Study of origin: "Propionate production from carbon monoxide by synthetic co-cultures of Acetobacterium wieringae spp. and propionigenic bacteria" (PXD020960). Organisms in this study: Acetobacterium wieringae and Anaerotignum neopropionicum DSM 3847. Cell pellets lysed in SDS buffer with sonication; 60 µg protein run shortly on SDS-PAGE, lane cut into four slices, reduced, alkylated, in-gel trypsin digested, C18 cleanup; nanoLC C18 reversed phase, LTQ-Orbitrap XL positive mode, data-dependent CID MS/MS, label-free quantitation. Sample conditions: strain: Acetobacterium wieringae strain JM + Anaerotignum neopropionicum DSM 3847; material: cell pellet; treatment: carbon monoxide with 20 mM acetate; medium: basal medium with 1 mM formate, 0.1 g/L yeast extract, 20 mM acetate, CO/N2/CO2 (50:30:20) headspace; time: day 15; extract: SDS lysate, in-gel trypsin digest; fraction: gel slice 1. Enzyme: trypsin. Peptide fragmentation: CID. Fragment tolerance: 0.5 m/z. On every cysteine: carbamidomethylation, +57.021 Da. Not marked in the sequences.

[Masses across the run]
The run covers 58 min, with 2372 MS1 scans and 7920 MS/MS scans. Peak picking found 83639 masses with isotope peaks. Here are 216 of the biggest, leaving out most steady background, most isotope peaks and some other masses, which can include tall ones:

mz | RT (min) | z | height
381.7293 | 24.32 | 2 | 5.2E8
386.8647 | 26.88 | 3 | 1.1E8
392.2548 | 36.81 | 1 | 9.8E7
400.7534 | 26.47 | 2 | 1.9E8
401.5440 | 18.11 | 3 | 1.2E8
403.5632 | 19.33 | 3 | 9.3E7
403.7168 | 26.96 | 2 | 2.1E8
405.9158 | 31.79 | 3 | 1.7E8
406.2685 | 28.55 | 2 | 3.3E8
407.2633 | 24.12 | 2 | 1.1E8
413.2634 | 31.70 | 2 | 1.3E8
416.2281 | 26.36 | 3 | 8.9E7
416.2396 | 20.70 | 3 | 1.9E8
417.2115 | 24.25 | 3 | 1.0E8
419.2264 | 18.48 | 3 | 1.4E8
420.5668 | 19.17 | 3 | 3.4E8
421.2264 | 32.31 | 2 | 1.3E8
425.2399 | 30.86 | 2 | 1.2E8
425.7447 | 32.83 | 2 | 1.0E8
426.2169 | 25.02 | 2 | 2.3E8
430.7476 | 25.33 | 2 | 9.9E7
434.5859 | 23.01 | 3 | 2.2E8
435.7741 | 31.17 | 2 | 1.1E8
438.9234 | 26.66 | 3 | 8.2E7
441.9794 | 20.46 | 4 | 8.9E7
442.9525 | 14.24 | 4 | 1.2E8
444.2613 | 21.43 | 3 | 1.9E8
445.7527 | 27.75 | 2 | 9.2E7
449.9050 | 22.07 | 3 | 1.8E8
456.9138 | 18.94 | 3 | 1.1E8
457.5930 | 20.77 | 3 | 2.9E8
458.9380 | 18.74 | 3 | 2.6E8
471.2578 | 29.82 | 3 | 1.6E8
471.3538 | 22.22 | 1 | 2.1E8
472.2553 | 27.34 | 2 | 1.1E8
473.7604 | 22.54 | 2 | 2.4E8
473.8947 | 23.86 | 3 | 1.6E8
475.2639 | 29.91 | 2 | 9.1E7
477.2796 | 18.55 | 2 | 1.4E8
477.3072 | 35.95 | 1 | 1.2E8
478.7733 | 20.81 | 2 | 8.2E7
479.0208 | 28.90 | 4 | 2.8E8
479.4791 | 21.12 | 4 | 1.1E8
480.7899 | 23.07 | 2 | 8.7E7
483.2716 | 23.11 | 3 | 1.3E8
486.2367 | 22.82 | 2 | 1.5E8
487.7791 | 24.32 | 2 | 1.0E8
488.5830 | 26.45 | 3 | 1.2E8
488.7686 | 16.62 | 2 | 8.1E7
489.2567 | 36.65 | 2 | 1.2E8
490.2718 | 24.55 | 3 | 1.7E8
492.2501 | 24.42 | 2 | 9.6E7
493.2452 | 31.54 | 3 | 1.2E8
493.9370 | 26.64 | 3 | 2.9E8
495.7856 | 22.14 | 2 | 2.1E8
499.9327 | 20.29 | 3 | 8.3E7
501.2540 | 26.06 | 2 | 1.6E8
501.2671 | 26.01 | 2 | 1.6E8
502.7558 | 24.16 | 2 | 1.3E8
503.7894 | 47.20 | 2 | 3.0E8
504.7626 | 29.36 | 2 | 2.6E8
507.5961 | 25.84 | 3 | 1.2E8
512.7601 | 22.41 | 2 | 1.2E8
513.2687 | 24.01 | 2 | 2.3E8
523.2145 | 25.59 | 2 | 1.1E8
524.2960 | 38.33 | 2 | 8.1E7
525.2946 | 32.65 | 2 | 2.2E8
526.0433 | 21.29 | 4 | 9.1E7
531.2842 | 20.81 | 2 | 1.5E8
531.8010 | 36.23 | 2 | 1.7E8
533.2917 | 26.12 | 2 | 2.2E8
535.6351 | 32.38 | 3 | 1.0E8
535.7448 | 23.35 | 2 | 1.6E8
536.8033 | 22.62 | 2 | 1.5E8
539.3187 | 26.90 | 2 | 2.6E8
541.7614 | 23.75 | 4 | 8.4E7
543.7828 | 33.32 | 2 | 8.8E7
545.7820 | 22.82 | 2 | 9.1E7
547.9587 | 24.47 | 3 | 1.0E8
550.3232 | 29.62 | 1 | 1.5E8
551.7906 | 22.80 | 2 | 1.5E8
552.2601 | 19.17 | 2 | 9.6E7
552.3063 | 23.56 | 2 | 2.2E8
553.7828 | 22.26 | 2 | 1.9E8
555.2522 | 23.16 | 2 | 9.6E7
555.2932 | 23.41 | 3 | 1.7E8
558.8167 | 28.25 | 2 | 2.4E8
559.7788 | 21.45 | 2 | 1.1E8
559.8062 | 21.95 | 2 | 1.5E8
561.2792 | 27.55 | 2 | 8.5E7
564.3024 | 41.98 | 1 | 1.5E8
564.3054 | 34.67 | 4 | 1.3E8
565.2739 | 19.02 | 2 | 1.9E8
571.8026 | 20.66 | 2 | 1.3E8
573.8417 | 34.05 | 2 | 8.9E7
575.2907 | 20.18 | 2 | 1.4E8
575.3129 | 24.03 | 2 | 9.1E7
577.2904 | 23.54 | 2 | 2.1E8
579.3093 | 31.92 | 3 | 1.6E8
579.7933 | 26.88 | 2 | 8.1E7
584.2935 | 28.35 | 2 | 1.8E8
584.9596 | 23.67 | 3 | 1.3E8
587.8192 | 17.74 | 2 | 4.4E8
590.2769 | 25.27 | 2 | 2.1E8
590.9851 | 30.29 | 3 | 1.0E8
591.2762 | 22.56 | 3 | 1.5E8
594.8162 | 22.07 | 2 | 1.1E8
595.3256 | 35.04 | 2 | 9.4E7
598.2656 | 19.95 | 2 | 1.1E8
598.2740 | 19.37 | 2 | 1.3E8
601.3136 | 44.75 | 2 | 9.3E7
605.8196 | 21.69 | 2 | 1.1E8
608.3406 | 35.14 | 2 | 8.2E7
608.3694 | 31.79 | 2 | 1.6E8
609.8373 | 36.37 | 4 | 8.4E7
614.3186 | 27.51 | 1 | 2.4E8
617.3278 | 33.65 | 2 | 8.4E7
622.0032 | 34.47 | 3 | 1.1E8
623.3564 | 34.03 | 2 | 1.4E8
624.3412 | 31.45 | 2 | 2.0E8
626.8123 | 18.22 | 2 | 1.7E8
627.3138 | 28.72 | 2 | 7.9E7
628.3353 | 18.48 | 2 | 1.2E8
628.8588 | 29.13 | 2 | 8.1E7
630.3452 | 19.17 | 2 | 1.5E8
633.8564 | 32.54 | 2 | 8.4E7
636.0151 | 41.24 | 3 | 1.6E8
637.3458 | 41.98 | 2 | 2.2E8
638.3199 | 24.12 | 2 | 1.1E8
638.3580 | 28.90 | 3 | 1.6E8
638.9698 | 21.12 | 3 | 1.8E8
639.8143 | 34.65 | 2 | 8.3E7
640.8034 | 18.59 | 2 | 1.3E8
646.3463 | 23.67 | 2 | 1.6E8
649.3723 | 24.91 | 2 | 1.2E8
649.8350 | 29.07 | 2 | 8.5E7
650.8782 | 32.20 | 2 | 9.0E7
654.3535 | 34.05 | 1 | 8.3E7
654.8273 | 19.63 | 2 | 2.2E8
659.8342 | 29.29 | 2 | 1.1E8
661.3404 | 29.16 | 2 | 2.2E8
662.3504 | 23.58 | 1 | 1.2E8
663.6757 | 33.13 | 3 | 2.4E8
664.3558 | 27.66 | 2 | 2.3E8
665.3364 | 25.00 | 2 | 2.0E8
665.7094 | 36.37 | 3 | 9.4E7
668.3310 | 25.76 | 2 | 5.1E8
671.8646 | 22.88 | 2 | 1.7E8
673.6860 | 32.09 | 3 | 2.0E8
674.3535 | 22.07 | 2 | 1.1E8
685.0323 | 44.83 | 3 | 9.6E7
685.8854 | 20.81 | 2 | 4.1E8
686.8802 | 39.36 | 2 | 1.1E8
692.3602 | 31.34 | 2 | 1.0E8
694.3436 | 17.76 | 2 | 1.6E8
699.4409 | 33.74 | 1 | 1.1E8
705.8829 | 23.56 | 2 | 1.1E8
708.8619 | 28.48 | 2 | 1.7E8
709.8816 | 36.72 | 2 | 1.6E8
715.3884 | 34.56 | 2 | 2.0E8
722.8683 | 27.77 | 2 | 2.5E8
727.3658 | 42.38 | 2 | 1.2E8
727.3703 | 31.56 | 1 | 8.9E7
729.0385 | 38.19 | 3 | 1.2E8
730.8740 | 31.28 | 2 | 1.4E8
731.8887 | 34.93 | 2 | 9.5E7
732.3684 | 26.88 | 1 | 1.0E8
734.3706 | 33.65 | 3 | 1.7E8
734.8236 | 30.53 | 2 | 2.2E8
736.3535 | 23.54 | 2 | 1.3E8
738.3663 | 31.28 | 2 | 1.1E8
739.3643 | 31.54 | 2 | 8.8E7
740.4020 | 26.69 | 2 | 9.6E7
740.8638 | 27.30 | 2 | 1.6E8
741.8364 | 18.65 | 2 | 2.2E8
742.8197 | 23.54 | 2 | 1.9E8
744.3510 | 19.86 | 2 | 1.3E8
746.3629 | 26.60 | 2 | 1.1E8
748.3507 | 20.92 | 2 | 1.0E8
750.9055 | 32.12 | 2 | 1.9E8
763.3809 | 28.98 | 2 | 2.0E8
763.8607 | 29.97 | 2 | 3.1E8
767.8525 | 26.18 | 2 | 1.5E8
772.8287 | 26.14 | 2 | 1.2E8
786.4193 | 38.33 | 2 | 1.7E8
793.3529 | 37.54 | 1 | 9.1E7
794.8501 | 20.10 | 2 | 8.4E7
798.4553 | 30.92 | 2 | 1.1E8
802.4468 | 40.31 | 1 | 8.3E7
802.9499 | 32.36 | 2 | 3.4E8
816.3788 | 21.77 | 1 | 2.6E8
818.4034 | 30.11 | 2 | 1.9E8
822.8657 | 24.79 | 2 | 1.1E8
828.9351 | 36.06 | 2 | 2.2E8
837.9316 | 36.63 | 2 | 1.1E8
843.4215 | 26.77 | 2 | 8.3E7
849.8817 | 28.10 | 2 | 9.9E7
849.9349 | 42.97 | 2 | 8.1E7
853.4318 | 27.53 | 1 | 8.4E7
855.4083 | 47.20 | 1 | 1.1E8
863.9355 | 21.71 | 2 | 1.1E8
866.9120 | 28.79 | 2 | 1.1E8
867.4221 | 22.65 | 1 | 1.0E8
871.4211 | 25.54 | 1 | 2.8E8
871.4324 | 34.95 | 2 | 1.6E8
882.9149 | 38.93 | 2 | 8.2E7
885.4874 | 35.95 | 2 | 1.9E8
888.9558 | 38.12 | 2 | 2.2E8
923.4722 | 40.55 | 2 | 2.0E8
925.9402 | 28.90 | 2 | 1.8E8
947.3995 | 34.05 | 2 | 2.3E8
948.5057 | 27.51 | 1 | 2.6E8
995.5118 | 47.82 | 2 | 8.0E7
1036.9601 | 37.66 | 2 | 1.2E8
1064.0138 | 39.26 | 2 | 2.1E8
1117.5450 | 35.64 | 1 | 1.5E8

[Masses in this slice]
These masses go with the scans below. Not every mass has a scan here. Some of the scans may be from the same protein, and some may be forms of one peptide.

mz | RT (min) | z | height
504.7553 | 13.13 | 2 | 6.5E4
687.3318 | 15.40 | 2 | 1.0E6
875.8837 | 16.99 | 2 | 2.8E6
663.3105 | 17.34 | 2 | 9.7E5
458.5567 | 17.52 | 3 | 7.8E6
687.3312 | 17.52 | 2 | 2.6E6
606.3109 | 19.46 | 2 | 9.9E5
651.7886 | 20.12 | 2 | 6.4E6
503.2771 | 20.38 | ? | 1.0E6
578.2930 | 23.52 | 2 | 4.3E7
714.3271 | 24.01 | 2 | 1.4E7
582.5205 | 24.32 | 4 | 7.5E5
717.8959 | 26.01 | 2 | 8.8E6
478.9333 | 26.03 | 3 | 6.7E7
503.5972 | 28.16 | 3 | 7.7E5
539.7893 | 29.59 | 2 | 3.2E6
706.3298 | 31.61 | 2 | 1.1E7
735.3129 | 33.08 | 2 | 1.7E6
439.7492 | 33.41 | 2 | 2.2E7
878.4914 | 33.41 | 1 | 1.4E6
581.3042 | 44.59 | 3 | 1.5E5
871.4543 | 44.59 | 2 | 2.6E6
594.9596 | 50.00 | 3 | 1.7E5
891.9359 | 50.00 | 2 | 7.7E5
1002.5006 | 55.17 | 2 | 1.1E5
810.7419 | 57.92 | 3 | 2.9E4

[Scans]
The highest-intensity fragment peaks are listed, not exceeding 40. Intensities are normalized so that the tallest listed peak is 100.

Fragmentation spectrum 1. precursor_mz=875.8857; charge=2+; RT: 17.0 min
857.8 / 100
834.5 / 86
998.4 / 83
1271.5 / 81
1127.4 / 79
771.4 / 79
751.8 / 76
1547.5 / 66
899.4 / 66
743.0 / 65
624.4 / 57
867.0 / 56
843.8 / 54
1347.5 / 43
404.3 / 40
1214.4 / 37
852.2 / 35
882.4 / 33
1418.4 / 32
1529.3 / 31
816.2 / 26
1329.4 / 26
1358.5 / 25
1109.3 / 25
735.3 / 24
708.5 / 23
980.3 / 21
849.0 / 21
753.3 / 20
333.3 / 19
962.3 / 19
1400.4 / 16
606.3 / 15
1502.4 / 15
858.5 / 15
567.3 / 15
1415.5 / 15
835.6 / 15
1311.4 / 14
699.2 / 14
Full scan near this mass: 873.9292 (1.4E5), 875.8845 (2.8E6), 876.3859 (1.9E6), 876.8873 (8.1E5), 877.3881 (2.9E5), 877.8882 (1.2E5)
ID: FTSGSGSEVQM(+15.99)GYAEGK, very high, 99%
From: Propanediol dehydratase large subunit (pduC, A0A1F2PG46, Acetobacterium wieringae)
Fragment matches: 333.3 -> y3+; 404.3 -> y4+; 567.3 -> y5+; 624.4 -> y6+; 771.4 -> y7+; 899.4 -> y8+; 998.4 -> y9+; 1127.4 -> y10+; 1214.4 -> y11+; 1271.5 -> y12+; 1358.5 -> y13+; 1415.5 -> y14+; 708.5 -> y14++; 1502.4 -> y15+; 751.8 -> y15++; 753.3 -> b8+; 852.2 -> b9+; 980.3 -> b10+; 1347.5 -> b13+; 1418.4 -> b14+; 1547.5 -> b15+; 882.4 -> y8-NH3+; 699.2 -> y14-H2O++; 735.3 -> b8-H2O+; 962.3 -> b10-H2O+; 1109.3 -> b11-H2O+; 1329.4 -> b13-H2O+; 606.3 -> y6-H2O+ or b7-H2O+; 867.0 -> parent-H2O++

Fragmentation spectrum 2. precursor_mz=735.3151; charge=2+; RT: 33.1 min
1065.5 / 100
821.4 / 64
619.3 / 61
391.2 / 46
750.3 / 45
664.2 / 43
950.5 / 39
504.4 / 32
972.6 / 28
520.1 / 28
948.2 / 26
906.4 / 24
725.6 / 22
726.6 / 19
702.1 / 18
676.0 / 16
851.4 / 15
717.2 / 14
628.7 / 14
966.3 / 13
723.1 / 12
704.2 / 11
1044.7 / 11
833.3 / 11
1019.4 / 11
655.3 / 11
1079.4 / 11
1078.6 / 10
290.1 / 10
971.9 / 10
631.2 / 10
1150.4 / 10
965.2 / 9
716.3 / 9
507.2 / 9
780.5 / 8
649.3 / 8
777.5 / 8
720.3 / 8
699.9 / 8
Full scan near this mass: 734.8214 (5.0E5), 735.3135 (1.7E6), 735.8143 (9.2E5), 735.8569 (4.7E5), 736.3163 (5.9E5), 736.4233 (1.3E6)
ID: not identified

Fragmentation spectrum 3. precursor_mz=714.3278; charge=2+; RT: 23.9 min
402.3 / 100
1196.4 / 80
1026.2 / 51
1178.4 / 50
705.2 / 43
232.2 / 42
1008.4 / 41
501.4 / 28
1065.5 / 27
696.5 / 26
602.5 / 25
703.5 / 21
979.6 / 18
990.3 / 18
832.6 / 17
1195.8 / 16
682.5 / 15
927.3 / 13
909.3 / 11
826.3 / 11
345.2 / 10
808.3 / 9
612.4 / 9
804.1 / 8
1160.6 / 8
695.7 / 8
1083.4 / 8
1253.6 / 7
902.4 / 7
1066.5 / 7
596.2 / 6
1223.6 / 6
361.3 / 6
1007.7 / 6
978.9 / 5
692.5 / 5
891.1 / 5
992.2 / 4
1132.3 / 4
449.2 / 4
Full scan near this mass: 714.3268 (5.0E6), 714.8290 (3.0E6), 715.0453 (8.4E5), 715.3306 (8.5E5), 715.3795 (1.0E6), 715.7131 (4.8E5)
ID: GFDEM(+15.99)ETTVGIGR, very high, 99%
From: Propanediol dehydratase large subunit (pduC, A0A1F2PG46, Acetobacterium wieringae)
Fragment matches: 232.2 -> y2+; 345.2 -> y3+; 402.3 -> y4+; 501.4 -> y5+; 602.5 -> y6+; 703.5 -> y7+; 832.6 -> y8+; 979.6 -> y9+; 1223.6 -> y11+; 612.4 -> y11++; 449.2 -> b4+; 596.2 -> b5+; 826.3 -> b7+; 927.3 -> b8+; 1026.2 -> b9+; 1083.4 -> b10+; 1196.4 -> b11+; 1253.6 -> b12+; 808.3 -> b7-H2O+; 909.3 -> b8-H2O+; 1008.4 -> b9-H2O+; 1065.5 -> b10-H2O+; 705.2 -> parent-H2O++; 1066.5 -> b10-H2O+ isotope

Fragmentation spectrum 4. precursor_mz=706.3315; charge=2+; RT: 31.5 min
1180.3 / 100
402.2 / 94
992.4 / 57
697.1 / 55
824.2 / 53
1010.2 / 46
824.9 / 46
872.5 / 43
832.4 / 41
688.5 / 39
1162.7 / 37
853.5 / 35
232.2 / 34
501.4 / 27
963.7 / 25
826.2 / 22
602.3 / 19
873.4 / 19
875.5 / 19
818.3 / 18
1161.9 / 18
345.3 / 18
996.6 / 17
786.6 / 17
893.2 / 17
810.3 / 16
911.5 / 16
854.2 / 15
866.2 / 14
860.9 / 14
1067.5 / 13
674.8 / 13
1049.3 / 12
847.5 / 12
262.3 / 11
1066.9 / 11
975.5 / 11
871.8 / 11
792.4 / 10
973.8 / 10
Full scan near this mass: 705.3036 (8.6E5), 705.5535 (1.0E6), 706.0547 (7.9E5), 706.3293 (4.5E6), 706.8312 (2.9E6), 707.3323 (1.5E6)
Compared with scan 3, this peptide measures about 15.99 Da lighter. The peaks in common include that scan's y2+, y3+, y4+, y5+, y6+ and y8+. Moved by the same mass: that scan's b7+ to 810.3, b8+ to 911.5, b9+ to 1010.2, b10+ to 1067.5, b11+ to 1180.3.
ID: GFDEMETTVGIGR, very high, 99%
From: Propanediol dehydratase large subunit (pduC, A0A1F2PG46, Acetobacterium wieringae)
Fragment matches: 232.2 -> y2+; 345.3 -> y3+; 402.2 -> y4+; 501.4 -> y5+; 602.3 -> y6+; 832.4 -> y8+; 963.7 -> y9+; 810.3 -> b7+; 911.5 -> b8+; 1010.2 -> b9+; 1067.5 -> b10+; 1180.3 -> b11+; 792.4 -> b7-H2O+; 893.2 -> b8-H2O+; 992.4 -> b9-H2O+; 697.1 -> parent-H2O++

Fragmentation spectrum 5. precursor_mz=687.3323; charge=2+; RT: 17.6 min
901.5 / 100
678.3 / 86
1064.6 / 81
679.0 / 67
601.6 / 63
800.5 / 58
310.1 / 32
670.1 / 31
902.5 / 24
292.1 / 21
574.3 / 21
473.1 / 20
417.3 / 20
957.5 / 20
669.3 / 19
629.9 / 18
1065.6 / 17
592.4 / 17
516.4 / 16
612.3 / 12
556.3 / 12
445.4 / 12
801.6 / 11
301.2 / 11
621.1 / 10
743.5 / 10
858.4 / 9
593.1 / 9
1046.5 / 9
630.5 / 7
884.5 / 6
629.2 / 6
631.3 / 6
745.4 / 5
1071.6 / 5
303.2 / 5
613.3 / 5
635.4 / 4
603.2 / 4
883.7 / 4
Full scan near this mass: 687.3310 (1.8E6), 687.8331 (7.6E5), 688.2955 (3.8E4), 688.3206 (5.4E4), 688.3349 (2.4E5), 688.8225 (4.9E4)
ID: DGHYTGNLVNGAR, very high, 99%
From: 3-aminobutyryl-CoA ammonia lyase (kal_1, A0A136WGP9, Anaerotignum neopropionicum)
Fragment matches: 303.2 -> y3+; 417.3 -> y4+; 516.4 -> y5+; 743.5 -> y7+; 800.5 -> y8+; 901.5 -> y9+; 1064.6 -> y10+; 601.6 -> y11++; 629.9 -> y12++; 310.1 -> b3+; 473.1 -> b4+; 574.3 -> b5+; 631.3 -> b6+; 745.4 -> b7+; 858.4 -> b8+; 957.5 -> b9+; 1071.6 -> b10+; 612.3 -> y6-NH3+; 883.7 -> y9-H2O+; 884.5 -> y9-NH3+; 1046.5 -> y10-H2O+; 621.1 -> y12-H2O++; 292.1 -> b3-H2O+; 556.3 -> b5-H2O+; 678.3 -> parent-H2O++; 801.6 -> y8+ isotope; 902.5 -> y9+ isotope; 1065.6 -> y10+ isotope

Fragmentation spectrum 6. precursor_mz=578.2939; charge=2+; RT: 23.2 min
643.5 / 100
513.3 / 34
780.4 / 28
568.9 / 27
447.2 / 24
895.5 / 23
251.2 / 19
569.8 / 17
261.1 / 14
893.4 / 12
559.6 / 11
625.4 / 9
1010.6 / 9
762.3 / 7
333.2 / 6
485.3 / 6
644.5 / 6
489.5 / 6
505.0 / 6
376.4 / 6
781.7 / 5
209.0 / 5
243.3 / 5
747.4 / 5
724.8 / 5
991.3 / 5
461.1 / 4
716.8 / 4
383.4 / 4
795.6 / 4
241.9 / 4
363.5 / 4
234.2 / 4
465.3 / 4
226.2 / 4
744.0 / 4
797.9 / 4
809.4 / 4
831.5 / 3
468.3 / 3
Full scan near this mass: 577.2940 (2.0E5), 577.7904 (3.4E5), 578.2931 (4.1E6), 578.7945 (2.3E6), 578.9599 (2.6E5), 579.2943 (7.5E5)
ID: FDIHPGLDNK, very high, 99%
From: Uncharacterized protein (ACWI_06640, A0A1F2PMJ3, Acetobacterium wieringae)
Fragment matches: 261.1 -> y2+; 643.5 -> y6+; 893.4 -> y8+; 447.2 -> y8++; 505.0 -> y9++; 513.3 -> b4+; 895.5 -> b8+; 243.3 -> y2-H2O+; 625.4 -> y6-H2O+; 485.3 -> a4+; 780.4 -> y7+ or b7+; 644.5 -> y6+ isotope

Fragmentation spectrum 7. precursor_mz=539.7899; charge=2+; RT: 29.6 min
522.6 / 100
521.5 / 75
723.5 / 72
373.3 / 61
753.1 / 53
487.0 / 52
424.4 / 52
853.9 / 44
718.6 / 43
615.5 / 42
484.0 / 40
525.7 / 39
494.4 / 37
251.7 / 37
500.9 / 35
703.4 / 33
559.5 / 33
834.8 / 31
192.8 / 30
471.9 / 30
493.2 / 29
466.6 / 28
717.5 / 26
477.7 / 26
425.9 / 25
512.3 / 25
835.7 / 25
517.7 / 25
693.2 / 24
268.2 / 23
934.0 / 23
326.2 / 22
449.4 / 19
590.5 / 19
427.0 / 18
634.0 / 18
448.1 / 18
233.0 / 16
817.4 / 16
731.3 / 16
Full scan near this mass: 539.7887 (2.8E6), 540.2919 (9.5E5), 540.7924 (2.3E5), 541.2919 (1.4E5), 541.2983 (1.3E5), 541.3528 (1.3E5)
ID: no reliable match

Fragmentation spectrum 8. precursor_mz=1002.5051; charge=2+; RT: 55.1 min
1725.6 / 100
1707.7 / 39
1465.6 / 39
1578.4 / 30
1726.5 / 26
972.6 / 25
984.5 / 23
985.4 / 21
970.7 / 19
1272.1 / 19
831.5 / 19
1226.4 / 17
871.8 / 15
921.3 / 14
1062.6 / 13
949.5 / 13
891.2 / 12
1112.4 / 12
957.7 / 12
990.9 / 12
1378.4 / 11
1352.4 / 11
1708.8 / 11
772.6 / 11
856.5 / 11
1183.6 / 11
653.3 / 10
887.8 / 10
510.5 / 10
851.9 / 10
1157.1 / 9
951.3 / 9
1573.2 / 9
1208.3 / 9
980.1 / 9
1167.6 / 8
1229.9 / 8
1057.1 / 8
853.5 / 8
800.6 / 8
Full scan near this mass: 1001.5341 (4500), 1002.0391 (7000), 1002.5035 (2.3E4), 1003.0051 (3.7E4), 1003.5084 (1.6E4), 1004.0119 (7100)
ID: none found

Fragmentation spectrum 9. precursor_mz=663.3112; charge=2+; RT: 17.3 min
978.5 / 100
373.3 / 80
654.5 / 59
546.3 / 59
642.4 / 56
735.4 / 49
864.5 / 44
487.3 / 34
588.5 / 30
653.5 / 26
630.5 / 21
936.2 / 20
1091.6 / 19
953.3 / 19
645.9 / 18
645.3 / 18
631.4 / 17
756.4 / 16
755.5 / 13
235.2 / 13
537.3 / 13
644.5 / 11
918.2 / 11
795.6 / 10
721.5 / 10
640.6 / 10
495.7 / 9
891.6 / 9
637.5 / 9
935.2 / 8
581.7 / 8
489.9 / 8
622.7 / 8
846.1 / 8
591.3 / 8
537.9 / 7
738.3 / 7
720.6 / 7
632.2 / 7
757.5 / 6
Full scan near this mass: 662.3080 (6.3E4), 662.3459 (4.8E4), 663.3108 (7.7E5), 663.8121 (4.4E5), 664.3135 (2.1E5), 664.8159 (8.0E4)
ID: YAINEM(+15.99)TNPTR, very high, 99%
From: DUF1667 domain-containing protein (ACWI_07340, A0A1F2PM04, Acetobacterium wieringae)
Fragment matches: 373.3 -> y3+; 487.3 -> y4+; 588.5 -> y5+; 735.4 -> y6+; 864.5 -> y7+; 978.5 -> y8+; 489.9 -> y8++; 1091.6 -> y9+; 546.3 -> y9++; 581.7 -> y10++; 235.2 -> b2+; 591.3 -> b5+; 738.3 -> b6+; 953.3 -> b8+; 537.3 -> y9-H2O++; 654.5 -> parent-H2O++

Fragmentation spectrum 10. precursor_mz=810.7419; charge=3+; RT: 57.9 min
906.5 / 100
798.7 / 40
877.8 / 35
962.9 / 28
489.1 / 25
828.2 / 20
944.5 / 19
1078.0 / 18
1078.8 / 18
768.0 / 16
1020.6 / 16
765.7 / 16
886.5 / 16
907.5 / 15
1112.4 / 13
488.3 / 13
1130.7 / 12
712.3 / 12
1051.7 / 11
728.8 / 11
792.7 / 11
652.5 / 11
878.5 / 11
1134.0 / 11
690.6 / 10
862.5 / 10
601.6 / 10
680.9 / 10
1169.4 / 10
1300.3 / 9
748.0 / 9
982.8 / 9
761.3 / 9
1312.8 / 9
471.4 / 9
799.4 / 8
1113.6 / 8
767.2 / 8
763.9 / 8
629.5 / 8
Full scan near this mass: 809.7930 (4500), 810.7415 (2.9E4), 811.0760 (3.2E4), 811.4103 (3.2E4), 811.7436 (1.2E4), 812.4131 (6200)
ID: QFDDLGVELIGLSVDSLESHEK, very high, 99%
From: Peroxiredoxin (ahpC, A0A136WCW4, Anaerotignum neopropionicum)
Fragment matches: 629.5 -> y5+; 944.5 -> y8+; 763.9 -> y14++; 877.8 -> y16++; 906.5 -> y17++; 1020.6 -> y19++; 680.9 -> y19+++; 488.3 -> b4-H2O+; 886.5 -> b8-H2O+; 792.7 -> b15-H2O++; 1078.0 -> b20++ or y20++; 1130.7 -> y10+ or b10+

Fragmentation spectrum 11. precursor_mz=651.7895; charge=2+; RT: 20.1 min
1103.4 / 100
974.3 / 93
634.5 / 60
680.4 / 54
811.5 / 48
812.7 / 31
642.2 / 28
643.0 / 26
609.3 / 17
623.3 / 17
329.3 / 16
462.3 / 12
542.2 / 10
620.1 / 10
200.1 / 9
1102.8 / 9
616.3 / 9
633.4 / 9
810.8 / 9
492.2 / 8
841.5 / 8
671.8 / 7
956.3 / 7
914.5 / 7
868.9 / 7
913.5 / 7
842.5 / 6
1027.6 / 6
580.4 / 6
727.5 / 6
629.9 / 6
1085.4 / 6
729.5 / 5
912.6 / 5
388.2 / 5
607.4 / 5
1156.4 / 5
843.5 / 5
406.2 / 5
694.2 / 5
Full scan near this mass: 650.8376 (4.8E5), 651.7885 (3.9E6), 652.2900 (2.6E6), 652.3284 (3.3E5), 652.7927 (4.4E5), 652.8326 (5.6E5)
ID: AQEYMAM(+15.99)DSLK, very high, 99%
From: Propanediol dehydratase large subunit (pduC, A0A1F2PG46, Acetobacterium wieringae)
Fragment matches: 462.3 -> y4+; 609.3 -> y5+; 680.4 -> y6+; 811.5 -> y7+; 406.2 -> y7++; 974.3 -> y8+; 1103.4 -> y9+; 616.3 -> y10++; 200.1 -> b2+; 492.2 -> b4+; 623.3 -> b5+; 694.2 -> b6+; 841.5 -> b7+; 1156.4 -> b10+; 1085.4 -> y9-H2O+; 607.4 -> y10-H2O++; 329.3 -> b3+ or y3-H2O+

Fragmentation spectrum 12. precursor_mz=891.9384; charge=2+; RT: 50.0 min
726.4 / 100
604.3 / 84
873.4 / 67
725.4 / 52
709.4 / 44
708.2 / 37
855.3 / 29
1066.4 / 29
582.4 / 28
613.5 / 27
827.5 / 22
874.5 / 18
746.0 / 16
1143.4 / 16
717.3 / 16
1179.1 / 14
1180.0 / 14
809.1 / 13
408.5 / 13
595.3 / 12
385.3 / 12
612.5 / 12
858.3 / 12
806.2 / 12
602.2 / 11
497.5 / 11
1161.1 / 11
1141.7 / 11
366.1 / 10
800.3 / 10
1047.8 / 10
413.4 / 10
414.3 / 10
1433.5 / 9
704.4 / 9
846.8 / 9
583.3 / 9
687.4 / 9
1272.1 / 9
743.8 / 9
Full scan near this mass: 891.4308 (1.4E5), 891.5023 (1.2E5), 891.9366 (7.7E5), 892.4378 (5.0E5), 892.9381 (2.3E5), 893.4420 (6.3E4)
ID: MDVLSYLDEIPVCTK, high, 90%
From: Adenylosuccinate synthetase (purA, A0A136WEX7, Anaerotignum neopropionicum)
Fragment matches: 604.3 -> y5+; 717.3 -> y6+; 709.4 -> b6+; 1066.4 -> b9+

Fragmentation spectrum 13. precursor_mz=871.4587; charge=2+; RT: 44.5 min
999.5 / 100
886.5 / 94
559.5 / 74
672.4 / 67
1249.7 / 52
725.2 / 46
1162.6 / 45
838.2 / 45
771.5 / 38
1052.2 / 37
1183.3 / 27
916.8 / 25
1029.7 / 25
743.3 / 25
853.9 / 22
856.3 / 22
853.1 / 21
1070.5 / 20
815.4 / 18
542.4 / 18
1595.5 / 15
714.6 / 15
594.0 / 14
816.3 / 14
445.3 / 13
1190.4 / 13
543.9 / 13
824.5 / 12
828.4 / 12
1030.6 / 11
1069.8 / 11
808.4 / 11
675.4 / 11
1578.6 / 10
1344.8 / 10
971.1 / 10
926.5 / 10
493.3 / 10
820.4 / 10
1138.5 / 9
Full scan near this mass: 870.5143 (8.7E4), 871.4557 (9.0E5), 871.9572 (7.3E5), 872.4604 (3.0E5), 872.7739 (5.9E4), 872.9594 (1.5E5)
ID: YSELSYIDVLNQGLK, very high, 99%
From: Uridylate kinase (pyrH, A0A5D0WSN3, Acetobacterium wieringae)
Fragment matches: 445.3 -> y4+; 559.5 -> y5+; 672.4 -> y6+; 771.5 -> y7+; 886.5 -> y8+; 999.5 -> y9+; 1162.6 -> y10+; 1249.7 -> y11+; 493.3 -> b4+; 743.3 -> b6+; 856.3 -> b7+; 1070.5 -> b9+; 1183.3 -> b10+; 1344.8 -> y12-H2O+; 725.2 -> b6-H2O+; 838.2 -> b7-H2O+; 828.4 -> a7+; 1578.6 -> y14+ or b14-NH3+

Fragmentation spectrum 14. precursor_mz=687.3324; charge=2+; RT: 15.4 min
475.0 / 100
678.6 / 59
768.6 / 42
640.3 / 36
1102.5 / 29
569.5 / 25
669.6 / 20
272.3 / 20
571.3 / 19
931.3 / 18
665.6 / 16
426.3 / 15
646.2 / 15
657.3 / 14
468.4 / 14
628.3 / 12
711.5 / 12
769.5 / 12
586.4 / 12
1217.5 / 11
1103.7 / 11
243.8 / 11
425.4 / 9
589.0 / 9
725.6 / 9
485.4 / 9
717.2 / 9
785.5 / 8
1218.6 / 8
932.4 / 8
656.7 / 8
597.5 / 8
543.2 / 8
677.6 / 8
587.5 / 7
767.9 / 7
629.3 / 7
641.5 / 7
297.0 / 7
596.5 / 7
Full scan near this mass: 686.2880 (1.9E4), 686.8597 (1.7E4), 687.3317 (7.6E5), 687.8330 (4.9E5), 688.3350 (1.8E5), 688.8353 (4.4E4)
ID: (-17.03)-QAGGEYGAATGRPR, very high, 99%
From: Adenylosuccinate synthetase (purA, A0A136WEX7, Anaerotignum neopropionicum)
Fragment matches: 272.3 -> y2+; 485.4 -> y4+; 586.4 -> y5+; 657.3 -> y6+; 785.5 -> y8+; 475.0 -> y9++; 596.5 -> y12++; 297.0 -> b4+; 426.3 -> b5+; 589.0 -> b6+; 646.2 -> b7+; 717.2 -> b8+; 1102.5 -> b12+; 468.4 -> y4-NH3+; 640.3 -> y6-NH3+; 711.5 -> y7-NH3+; 571.3 -> b6-H2O+; 628.3 -> b7-H2O+; 678.6 -> parent-H2O++; 641.5 -> y6-NH3+ isotope

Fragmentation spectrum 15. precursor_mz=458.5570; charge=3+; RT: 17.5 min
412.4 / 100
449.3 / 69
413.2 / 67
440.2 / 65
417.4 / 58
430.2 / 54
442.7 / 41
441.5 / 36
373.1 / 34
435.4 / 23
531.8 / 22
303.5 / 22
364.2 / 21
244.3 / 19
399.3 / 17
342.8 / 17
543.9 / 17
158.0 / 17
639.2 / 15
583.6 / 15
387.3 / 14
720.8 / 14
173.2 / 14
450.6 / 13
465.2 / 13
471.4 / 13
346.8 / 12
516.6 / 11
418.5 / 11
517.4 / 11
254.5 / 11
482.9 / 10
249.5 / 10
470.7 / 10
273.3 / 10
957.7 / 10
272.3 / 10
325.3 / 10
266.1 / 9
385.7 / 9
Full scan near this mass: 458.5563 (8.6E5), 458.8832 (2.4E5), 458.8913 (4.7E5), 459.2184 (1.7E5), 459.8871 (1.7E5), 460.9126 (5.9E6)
The same neutral mass as scan 5, at another charge and at about the same time. Recurring here: that scan's b9+, y3+, y4+ and y5+.
ID: DGHYTGNLVNGAR, high, 90%
From: 3-aminobutyryl-CoA ammonia lyase (kal_1, A0A136WGP9, Anaerotignum neopropionicum)
Fragment matches: 303.5 -> y3+; 417.4 -> y4+; 516.6 -> y5+; 173.2 -> b2+; 373.1 -> b7++; 430.2 -> b8++; 957.7 -> b9+; 399.3 -> y4-H2O+; 418.5 -> y4+ isotope

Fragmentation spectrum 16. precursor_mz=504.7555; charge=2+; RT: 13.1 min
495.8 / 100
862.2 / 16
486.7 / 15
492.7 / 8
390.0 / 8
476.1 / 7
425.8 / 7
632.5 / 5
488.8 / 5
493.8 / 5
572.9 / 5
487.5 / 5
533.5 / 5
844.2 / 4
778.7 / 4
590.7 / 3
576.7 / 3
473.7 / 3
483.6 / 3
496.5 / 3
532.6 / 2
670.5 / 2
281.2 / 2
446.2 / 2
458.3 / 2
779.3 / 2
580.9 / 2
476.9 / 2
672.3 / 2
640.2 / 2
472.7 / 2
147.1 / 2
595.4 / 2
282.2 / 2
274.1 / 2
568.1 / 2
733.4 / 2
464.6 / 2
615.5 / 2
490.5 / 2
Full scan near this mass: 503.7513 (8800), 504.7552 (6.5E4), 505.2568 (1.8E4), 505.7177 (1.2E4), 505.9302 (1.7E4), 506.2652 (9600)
ID: GTAM(+15.99)VSEAVK, very high, 99%
From: Uncharacterized protein (ACWI_06640, A0A1F2PMJ3, Acetobacterium wieringae)
Fragment matches: 147.1 -> y1+; 446.2 -> y4+; 632.5 -> y6+; 779.3 -> y7+; 390.0 -> y7++; 425.8 -> y8++; 476.1 -> b5+; 862.2 -> b9+; 458.3 -> b5-H2O+; 844.2 -> b9-H2O+; 495.8 -> parent-H2O++

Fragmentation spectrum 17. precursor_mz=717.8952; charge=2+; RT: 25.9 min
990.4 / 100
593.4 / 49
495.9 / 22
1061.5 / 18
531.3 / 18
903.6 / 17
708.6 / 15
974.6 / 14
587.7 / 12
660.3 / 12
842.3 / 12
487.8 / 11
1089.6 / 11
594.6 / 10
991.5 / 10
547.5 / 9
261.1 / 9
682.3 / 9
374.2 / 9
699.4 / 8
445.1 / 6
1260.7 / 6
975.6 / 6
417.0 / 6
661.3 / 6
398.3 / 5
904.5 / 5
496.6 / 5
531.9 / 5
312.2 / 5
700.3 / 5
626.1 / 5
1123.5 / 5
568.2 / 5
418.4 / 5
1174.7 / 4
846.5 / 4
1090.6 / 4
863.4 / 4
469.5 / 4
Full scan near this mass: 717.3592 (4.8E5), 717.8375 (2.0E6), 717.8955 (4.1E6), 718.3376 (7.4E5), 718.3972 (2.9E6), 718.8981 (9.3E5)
ID: IFIAPNADPAIHR, very high, 99%
From: Uncharacterized protein (ACWI_06640, A0A1F2PMJ3, Acetobacterium wieringae)
Fragment matches: 312.2 -> y2+; 593.4 -> y5+; 990.4 -> y9+; 495.9 -> y9++; 1061.5 -> y10+; 531.3 -> y10++; 1174.7 -> y11+; 587.7 -> y11++; 261.1 -> b2+; 374.2 -> b3+; 445.1 -> b4+; 842.3 -> b8+; 1123.5 -> b11+; 1260.7 -> b12+; 699.4 -> a7+; 991.5 -> y9+ isotope

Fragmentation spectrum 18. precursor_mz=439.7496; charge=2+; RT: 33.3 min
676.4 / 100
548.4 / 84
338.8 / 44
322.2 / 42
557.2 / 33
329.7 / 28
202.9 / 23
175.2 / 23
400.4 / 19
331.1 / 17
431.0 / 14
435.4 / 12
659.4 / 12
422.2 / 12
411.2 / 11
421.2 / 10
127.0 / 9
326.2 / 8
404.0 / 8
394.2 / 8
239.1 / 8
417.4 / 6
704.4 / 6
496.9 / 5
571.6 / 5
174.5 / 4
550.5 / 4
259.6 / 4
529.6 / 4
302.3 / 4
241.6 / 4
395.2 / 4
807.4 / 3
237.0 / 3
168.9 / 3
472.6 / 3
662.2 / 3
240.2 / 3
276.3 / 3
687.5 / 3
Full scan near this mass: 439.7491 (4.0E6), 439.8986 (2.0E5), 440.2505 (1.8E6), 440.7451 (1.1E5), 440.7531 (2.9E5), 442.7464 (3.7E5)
ID: AMQILFR, very high, 99%
From: Propanediol dehydratase large subunit (pduC, A0A1F2PG46, Acetobacterium wieringae)
Fragment matches: 322.2 -> y2+; 435.4 -> y3+; 548.4 -> y4+; 676.4 -> y5+; 338.8 -> y5++; 807.4 -> y6+; 331.1 -> b3+; 557.2 -> b5+; 704.4 -> b6+; 417.4 -> y3-H2O+; 659.4 -> y5-NH3+; 687.5 -> b6-NH3+; 175.2 -> y1+ or a2+; 431.0 -> parent-H2O++

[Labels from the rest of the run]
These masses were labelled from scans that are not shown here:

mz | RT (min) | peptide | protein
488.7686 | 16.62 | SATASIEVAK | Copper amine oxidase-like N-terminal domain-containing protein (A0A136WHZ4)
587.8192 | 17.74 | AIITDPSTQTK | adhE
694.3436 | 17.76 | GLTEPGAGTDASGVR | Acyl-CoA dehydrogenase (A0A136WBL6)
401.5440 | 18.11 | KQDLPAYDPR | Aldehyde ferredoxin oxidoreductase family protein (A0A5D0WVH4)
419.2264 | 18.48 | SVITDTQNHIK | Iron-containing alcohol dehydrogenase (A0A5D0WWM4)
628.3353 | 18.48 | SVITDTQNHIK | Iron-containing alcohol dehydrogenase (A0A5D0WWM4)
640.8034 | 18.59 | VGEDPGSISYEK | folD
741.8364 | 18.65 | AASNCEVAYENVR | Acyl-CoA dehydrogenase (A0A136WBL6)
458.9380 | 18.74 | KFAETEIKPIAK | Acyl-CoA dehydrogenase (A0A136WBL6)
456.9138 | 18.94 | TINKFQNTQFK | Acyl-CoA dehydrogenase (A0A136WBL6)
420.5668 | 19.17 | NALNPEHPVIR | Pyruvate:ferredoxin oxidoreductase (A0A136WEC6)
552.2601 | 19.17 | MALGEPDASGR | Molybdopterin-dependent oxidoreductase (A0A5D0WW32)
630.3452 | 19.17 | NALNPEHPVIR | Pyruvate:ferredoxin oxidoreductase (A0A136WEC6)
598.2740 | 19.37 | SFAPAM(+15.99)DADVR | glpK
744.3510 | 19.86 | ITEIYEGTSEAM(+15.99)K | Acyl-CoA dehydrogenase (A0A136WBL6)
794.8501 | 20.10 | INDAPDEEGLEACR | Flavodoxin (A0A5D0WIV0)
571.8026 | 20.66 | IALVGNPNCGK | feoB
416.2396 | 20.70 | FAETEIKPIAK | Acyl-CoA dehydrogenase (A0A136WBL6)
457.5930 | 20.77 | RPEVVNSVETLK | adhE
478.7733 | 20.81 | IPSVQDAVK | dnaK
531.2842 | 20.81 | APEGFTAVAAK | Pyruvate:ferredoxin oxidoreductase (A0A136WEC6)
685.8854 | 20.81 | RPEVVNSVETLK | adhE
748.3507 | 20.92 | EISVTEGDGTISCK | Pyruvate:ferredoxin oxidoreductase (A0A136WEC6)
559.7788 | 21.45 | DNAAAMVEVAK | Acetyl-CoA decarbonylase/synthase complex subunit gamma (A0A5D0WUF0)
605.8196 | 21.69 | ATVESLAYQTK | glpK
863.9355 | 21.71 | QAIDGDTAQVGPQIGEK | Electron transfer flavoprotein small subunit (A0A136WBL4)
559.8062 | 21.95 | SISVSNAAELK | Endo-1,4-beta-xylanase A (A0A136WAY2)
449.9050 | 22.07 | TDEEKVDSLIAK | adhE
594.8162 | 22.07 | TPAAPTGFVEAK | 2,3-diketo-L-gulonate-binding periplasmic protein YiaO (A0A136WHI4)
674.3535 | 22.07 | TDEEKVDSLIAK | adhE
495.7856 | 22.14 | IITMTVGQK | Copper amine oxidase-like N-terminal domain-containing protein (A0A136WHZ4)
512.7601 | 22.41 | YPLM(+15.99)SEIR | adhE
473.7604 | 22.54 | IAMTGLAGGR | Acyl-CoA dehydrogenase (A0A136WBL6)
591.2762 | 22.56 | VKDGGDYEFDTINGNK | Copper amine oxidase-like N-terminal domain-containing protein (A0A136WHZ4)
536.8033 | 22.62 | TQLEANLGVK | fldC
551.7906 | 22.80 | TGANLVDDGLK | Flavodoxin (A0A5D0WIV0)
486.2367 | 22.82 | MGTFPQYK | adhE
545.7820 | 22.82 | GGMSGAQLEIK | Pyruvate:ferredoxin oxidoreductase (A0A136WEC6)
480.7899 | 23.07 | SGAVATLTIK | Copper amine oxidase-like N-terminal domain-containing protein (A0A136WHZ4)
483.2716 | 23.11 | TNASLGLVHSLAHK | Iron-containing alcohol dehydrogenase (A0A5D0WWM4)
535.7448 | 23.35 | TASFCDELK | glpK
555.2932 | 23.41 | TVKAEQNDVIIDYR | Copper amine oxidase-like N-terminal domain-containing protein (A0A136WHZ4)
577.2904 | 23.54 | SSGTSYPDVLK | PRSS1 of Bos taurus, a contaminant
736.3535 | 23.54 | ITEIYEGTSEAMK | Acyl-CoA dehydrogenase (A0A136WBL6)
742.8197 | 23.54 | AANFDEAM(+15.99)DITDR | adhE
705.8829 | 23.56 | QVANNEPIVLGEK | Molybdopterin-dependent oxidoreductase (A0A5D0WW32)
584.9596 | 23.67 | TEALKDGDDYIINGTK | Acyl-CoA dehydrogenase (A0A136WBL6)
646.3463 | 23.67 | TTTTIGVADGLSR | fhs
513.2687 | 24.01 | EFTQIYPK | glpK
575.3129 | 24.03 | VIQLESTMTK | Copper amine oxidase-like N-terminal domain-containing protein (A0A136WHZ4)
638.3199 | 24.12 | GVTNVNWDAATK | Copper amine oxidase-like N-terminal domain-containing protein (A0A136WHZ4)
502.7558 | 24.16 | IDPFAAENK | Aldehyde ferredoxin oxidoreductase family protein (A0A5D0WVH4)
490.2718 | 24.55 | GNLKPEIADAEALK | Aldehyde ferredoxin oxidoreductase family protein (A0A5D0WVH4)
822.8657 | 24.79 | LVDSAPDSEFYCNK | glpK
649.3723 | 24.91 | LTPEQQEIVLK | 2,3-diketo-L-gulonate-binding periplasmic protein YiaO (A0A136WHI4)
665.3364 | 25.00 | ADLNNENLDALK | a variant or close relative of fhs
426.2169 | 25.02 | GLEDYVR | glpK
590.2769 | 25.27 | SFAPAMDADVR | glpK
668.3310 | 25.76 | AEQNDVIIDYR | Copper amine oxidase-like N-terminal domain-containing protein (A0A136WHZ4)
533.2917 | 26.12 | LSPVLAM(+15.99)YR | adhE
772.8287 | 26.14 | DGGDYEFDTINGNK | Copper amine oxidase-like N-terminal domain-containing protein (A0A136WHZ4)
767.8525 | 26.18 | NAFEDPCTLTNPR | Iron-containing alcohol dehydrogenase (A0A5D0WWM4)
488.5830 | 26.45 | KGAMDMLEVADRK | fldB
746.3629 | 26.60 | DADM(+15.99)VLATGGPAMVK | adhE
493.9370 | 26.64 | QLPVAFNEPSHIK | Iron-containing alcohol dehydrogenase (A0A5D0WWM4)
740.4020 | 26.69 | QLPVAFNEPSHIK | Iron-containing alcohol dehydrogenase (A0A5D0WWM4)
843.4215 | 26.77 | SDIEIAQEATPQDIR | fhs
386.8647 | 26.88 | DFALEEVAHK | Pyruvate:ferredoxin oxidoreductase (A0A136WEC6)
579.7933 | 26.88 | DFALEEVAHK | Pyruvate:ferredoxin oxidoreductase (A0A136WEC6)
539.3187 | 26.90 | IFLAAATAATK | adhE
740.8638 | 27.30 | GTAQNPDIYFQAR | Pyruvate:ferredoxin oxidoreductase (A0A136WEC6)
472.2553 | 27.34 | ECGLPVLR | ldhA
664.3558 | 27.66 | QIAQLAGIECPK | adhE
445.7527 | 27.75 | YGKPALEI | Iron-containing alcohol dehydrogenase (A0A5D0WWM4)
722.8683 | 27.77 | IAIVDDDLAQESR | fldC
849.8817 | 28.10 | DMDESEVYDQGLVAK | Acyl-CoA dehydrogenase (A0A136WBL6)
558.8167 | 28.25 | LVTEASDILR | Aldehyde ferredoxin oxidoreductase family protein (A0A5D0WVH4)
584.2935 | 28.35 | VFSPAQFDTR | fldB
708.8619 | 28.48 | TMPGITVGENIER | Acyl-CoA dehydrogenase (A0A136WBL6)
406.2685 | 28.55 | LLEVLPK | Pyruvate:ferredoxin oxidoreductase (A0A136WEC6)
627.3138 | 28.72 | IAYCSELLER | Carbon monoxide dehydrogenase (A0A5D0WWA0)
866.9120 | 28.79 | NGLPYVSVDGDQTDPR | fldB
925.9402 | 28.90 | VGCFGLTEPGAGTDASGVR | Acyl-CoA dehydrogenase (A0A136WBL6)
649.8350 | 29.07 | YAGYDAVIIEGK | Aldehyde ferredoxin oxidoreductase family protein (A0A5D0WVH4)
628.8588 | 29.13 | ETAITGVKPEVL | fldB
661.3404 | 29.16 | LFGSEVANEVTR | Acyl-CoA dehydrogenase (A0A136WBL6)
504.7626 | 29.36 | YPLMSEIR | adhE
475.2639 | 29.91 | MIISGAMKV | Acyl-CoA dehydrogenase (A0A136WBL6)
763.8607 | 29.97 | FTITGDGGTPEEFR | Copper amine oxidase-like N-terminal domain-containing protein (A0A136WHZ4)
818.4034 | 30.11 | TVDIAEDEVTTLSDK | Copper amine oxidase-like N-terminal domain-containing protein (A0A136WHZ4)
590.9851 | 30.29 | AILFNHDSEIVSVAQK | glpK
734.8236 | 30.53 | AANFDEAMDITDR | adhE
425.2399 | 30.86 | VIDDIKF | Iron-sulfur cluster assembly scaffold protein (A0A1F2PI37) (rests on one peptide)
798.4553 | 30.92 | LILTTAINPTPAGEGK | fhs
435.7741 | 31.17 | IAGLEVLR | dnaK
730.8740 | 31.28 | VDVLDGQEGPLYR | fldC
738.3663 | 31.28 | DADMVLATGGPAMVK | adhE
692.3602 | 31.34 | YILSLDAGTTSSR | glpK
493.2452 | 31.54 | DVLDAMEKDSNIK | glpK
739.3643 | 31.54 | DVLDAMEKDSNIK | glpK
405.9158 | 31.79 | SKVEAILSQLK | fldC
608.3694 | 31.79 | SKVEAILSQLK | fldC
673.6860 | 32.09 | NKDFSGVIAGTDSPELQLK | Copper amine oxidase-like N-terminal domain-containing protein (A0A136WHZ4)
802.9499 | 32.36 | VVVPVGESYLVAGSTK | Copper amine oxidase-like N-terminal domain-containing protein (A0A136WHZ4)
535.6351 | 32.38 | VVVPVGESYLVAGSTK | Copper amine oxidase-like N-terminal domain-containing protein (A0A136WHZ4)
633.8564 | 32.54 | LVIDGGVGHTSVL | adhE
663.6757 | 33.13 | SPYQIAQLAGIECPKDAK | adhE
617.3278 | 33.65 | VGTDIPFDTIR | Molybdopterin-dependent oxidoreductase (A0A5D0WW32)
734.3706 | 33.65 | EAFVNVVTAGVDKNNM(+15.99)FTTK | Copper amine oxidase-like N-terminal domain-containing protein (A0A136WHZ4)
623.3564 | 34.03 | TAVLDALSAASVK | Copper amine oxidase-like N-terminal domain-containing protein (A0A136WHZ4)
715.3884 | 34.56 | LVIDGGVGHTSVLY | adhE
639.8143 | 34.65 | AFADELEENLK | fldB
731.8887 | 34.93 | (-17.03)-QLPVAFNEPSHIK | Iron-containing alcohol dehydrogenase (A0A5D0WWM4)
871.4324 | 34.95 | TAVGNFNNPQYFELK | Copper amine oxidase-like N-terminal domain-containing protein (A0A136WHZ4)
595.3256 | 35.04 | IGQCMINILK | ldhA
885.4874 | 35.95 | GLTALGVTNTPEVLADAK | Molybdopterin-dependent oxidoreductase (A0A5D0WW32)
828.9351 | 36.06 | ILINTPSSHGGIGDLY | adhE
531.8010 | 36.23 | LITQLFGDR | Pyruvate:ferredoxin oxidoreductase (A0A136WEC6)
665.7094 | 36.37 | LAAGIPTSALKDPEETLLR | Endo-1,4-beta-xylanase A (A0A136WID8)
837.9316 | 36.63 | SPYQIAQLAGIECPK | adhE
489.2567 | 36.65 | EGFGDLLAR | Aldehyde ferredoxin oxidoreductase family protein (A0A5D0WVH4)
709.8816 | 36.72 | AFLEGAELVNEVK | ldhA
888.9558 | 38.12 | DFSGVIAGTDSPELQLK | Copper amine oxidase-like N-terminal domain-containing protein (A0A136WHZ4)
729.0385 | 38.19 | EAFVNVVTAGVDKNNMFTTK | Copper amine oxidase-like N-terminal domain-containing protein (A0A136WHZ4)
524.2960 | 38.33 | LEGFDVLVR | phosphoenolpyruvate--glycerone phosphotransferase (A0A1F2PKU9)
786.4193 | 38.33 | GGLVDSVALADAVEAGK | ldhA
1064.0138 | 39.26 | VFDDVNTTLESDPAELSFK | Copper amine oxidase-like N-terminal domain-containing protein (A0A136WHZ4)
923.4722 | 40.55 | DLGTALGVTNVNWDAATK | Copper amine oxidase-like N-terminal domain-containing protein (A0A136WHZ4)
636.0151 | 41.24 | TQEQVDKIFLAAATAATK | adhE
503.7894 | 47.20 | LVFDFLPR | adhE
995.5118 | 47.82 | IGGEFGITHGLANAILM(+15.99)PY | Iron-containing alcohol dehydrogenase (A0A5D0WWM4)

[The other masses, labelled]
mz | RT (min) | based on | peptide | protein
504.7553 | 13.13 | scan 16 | GTAM(+15.99)VSEAVK | Uncharacterized protein (A0A1F2PMJ3)
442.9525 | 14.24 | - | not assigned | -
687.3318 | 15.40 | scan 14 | (-17.03)-QAGGEYGAATGRPR | purA
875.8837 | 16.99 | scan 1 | FTSGSGSEVQM(+15.99)GYAEGK | pduC
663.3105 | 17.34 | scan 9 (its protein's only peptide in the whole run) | YAINEM(+15.99)TNPTR | DUF1667 domain-containing protein (A0A1F2PM04) (rests on one peptide)
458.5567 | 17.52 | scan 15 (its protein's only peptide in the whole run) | DGHYTGNLVNGAR | 3-aminobutyryl-CoA ammonia lyase (A0A136WGP9) (rests on one peptide)
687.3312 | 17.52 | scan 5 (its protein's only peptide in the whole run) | DGHYTGNLVNGAR | 3-aminobutyryl-CoA ammonia lyase (A0A136WGP9) (rests on one peptide)
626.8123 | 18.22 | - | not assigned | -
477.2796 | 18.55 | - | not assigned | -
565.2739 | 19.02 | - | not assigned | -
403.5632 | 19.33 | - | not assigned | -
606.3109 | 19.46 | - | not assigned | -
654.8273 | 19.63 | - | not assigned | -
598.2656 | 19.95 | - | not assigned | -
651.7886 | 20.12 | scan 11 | AQEYMAM(+15.99)DSLK | pduC
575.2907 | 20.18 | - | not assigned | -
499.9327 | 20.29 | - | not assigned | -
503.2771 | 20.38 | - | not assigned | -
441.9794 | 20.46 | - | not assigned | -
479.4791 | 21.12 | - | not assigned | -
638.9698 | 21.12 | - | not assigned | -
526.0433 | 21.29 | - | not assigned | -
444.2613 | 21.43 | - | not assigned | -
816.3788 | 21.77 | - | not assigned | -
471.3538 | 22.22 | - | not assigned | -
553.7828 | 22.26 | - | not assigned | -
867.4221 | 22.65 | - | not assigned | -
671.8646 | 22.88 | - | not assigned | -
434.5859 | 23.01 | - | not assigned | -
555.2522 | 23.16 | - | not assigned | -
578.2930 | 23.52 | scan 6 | FDIHPGLDNK | Uncharacterized protein (A0A1F2PMJ3)
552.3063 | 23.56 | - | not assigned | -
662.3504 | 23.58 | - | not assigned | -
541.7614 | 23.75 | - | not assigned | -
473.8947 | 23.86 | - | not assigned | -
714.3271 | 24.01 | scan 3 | GFDEM(+15.99)ETTVGIGR | pduC
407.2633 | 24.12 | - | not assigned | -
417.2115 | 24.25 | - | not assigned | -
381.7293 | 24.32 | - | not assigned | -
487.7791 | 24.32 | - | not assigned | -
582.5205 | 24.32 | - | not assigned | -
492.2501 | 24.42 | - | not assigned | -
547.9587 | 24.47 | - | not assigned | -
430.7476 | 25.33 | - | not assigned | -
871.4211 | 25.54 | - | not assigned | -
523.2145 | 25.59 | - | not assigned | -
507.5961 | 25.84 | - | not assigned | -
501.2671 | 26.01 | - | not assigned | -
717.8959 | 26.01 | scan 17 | IFIAPNADPAIHR | Uncharacterized protein (A0A1F2PMJ3)
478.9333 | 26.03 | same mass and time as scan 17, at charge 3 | IFIAPNADPAIHR | Uncharacterized protein (A0A1F2PMJ3)
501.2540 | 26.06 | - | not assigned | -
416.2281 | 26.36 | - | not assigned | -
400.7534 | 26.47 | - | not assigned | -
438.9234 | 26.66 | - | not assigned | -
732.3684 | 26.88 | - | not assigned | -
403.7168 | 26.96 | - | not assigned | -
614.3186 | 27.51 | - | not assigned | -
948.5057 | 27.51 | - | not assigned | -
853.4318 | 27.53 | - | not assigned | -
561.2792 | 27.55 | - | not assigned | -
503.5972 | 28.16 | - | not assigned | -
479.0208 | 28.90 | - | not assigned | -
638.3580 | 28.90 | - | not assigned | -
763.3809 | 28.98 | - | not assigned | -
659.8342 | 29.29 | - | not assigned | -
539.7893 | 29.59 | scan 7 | not assigned | -
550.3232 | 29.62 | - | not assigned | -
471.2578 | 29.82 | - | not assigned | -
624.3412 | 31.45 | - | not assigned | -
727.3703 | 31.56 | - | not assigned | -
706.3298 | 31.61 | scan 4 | GFDEMETTVGIGR | pduC
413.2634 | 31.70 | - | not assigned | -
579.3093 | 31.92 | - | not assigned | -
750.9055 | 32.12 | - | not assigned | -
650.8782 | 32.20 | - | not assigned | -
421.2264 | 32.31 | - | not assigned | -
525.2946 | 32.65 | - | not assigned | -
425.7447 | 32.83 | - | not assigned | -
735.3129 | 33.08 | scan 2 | not assigned | -
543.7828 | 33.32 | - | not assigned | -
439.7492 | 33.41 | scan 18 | AMQILFR | pduC
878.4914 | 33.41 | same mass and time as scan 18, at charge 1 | AMQILFR | pduC
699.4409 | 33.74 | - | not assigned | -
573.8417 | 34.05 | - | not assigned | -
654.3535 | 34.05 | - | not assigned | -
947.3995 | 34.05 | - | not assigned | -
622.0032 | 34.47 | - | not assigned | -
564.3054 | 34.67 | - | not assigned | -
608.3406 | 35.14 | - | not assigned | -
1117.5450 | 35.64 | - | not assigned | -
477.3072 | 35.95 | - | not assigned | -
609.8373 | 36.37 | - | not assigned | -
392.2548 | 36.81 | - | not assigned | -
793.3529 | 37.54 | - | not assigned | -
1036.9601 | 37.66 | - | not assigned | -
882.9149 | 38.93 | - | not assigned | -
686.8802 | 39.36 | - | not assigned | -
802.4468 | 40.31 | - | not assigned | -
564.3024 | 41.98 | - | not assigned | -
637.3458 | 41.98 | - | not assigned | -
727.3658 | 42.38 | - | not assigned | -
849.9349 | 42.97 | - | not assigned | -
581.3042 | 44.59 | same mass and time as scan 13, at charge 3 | YSELSYIDVLNQGLK | pyrH
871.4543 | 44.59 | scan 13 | YSELSYIDVLNQGLK | pyrH
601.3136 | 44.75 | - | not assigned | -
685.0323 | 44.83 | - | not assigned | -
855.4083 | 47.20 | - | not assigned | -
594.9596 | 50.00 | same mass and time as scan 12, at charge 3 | MDVLSYLDEIPVCTK | purA
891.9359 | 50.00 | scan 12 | MDVLSYLDEIPVCTK | purA
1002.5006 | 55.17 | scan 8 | not assigned | -
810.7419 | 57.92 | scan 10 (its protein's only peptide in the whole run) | QFDDLGVELIGLSVDSLESHEK | ahpC (rests on one peptide)

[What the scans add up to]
- Scans 1, 3, 4, 11 and 18: 4 peptides of Propanediol dehydratase large subunit (pduC, A0A1F2PG46, Acetobacterium wieringae). These scans cover residues 76-86, 165-177, 258-274 and 418-424 of its 553 residues.
- Scans 6, 16 and 17: 3 peptides of Uncharacterized protein (ACWI_06640, A0A1F2PMJ3, Acetobacterium wieringae). These scans cover residues 8-20, 66-75 and 85-94 of its 100 residues.
- Scans 12 and 14: 2 peptides of Adenylosuccinate synthetase (purA, A0A136WEX7, Anaerotignum neopropionicum). These scans cover residues 292-305 and 332-346 of its 424 residues.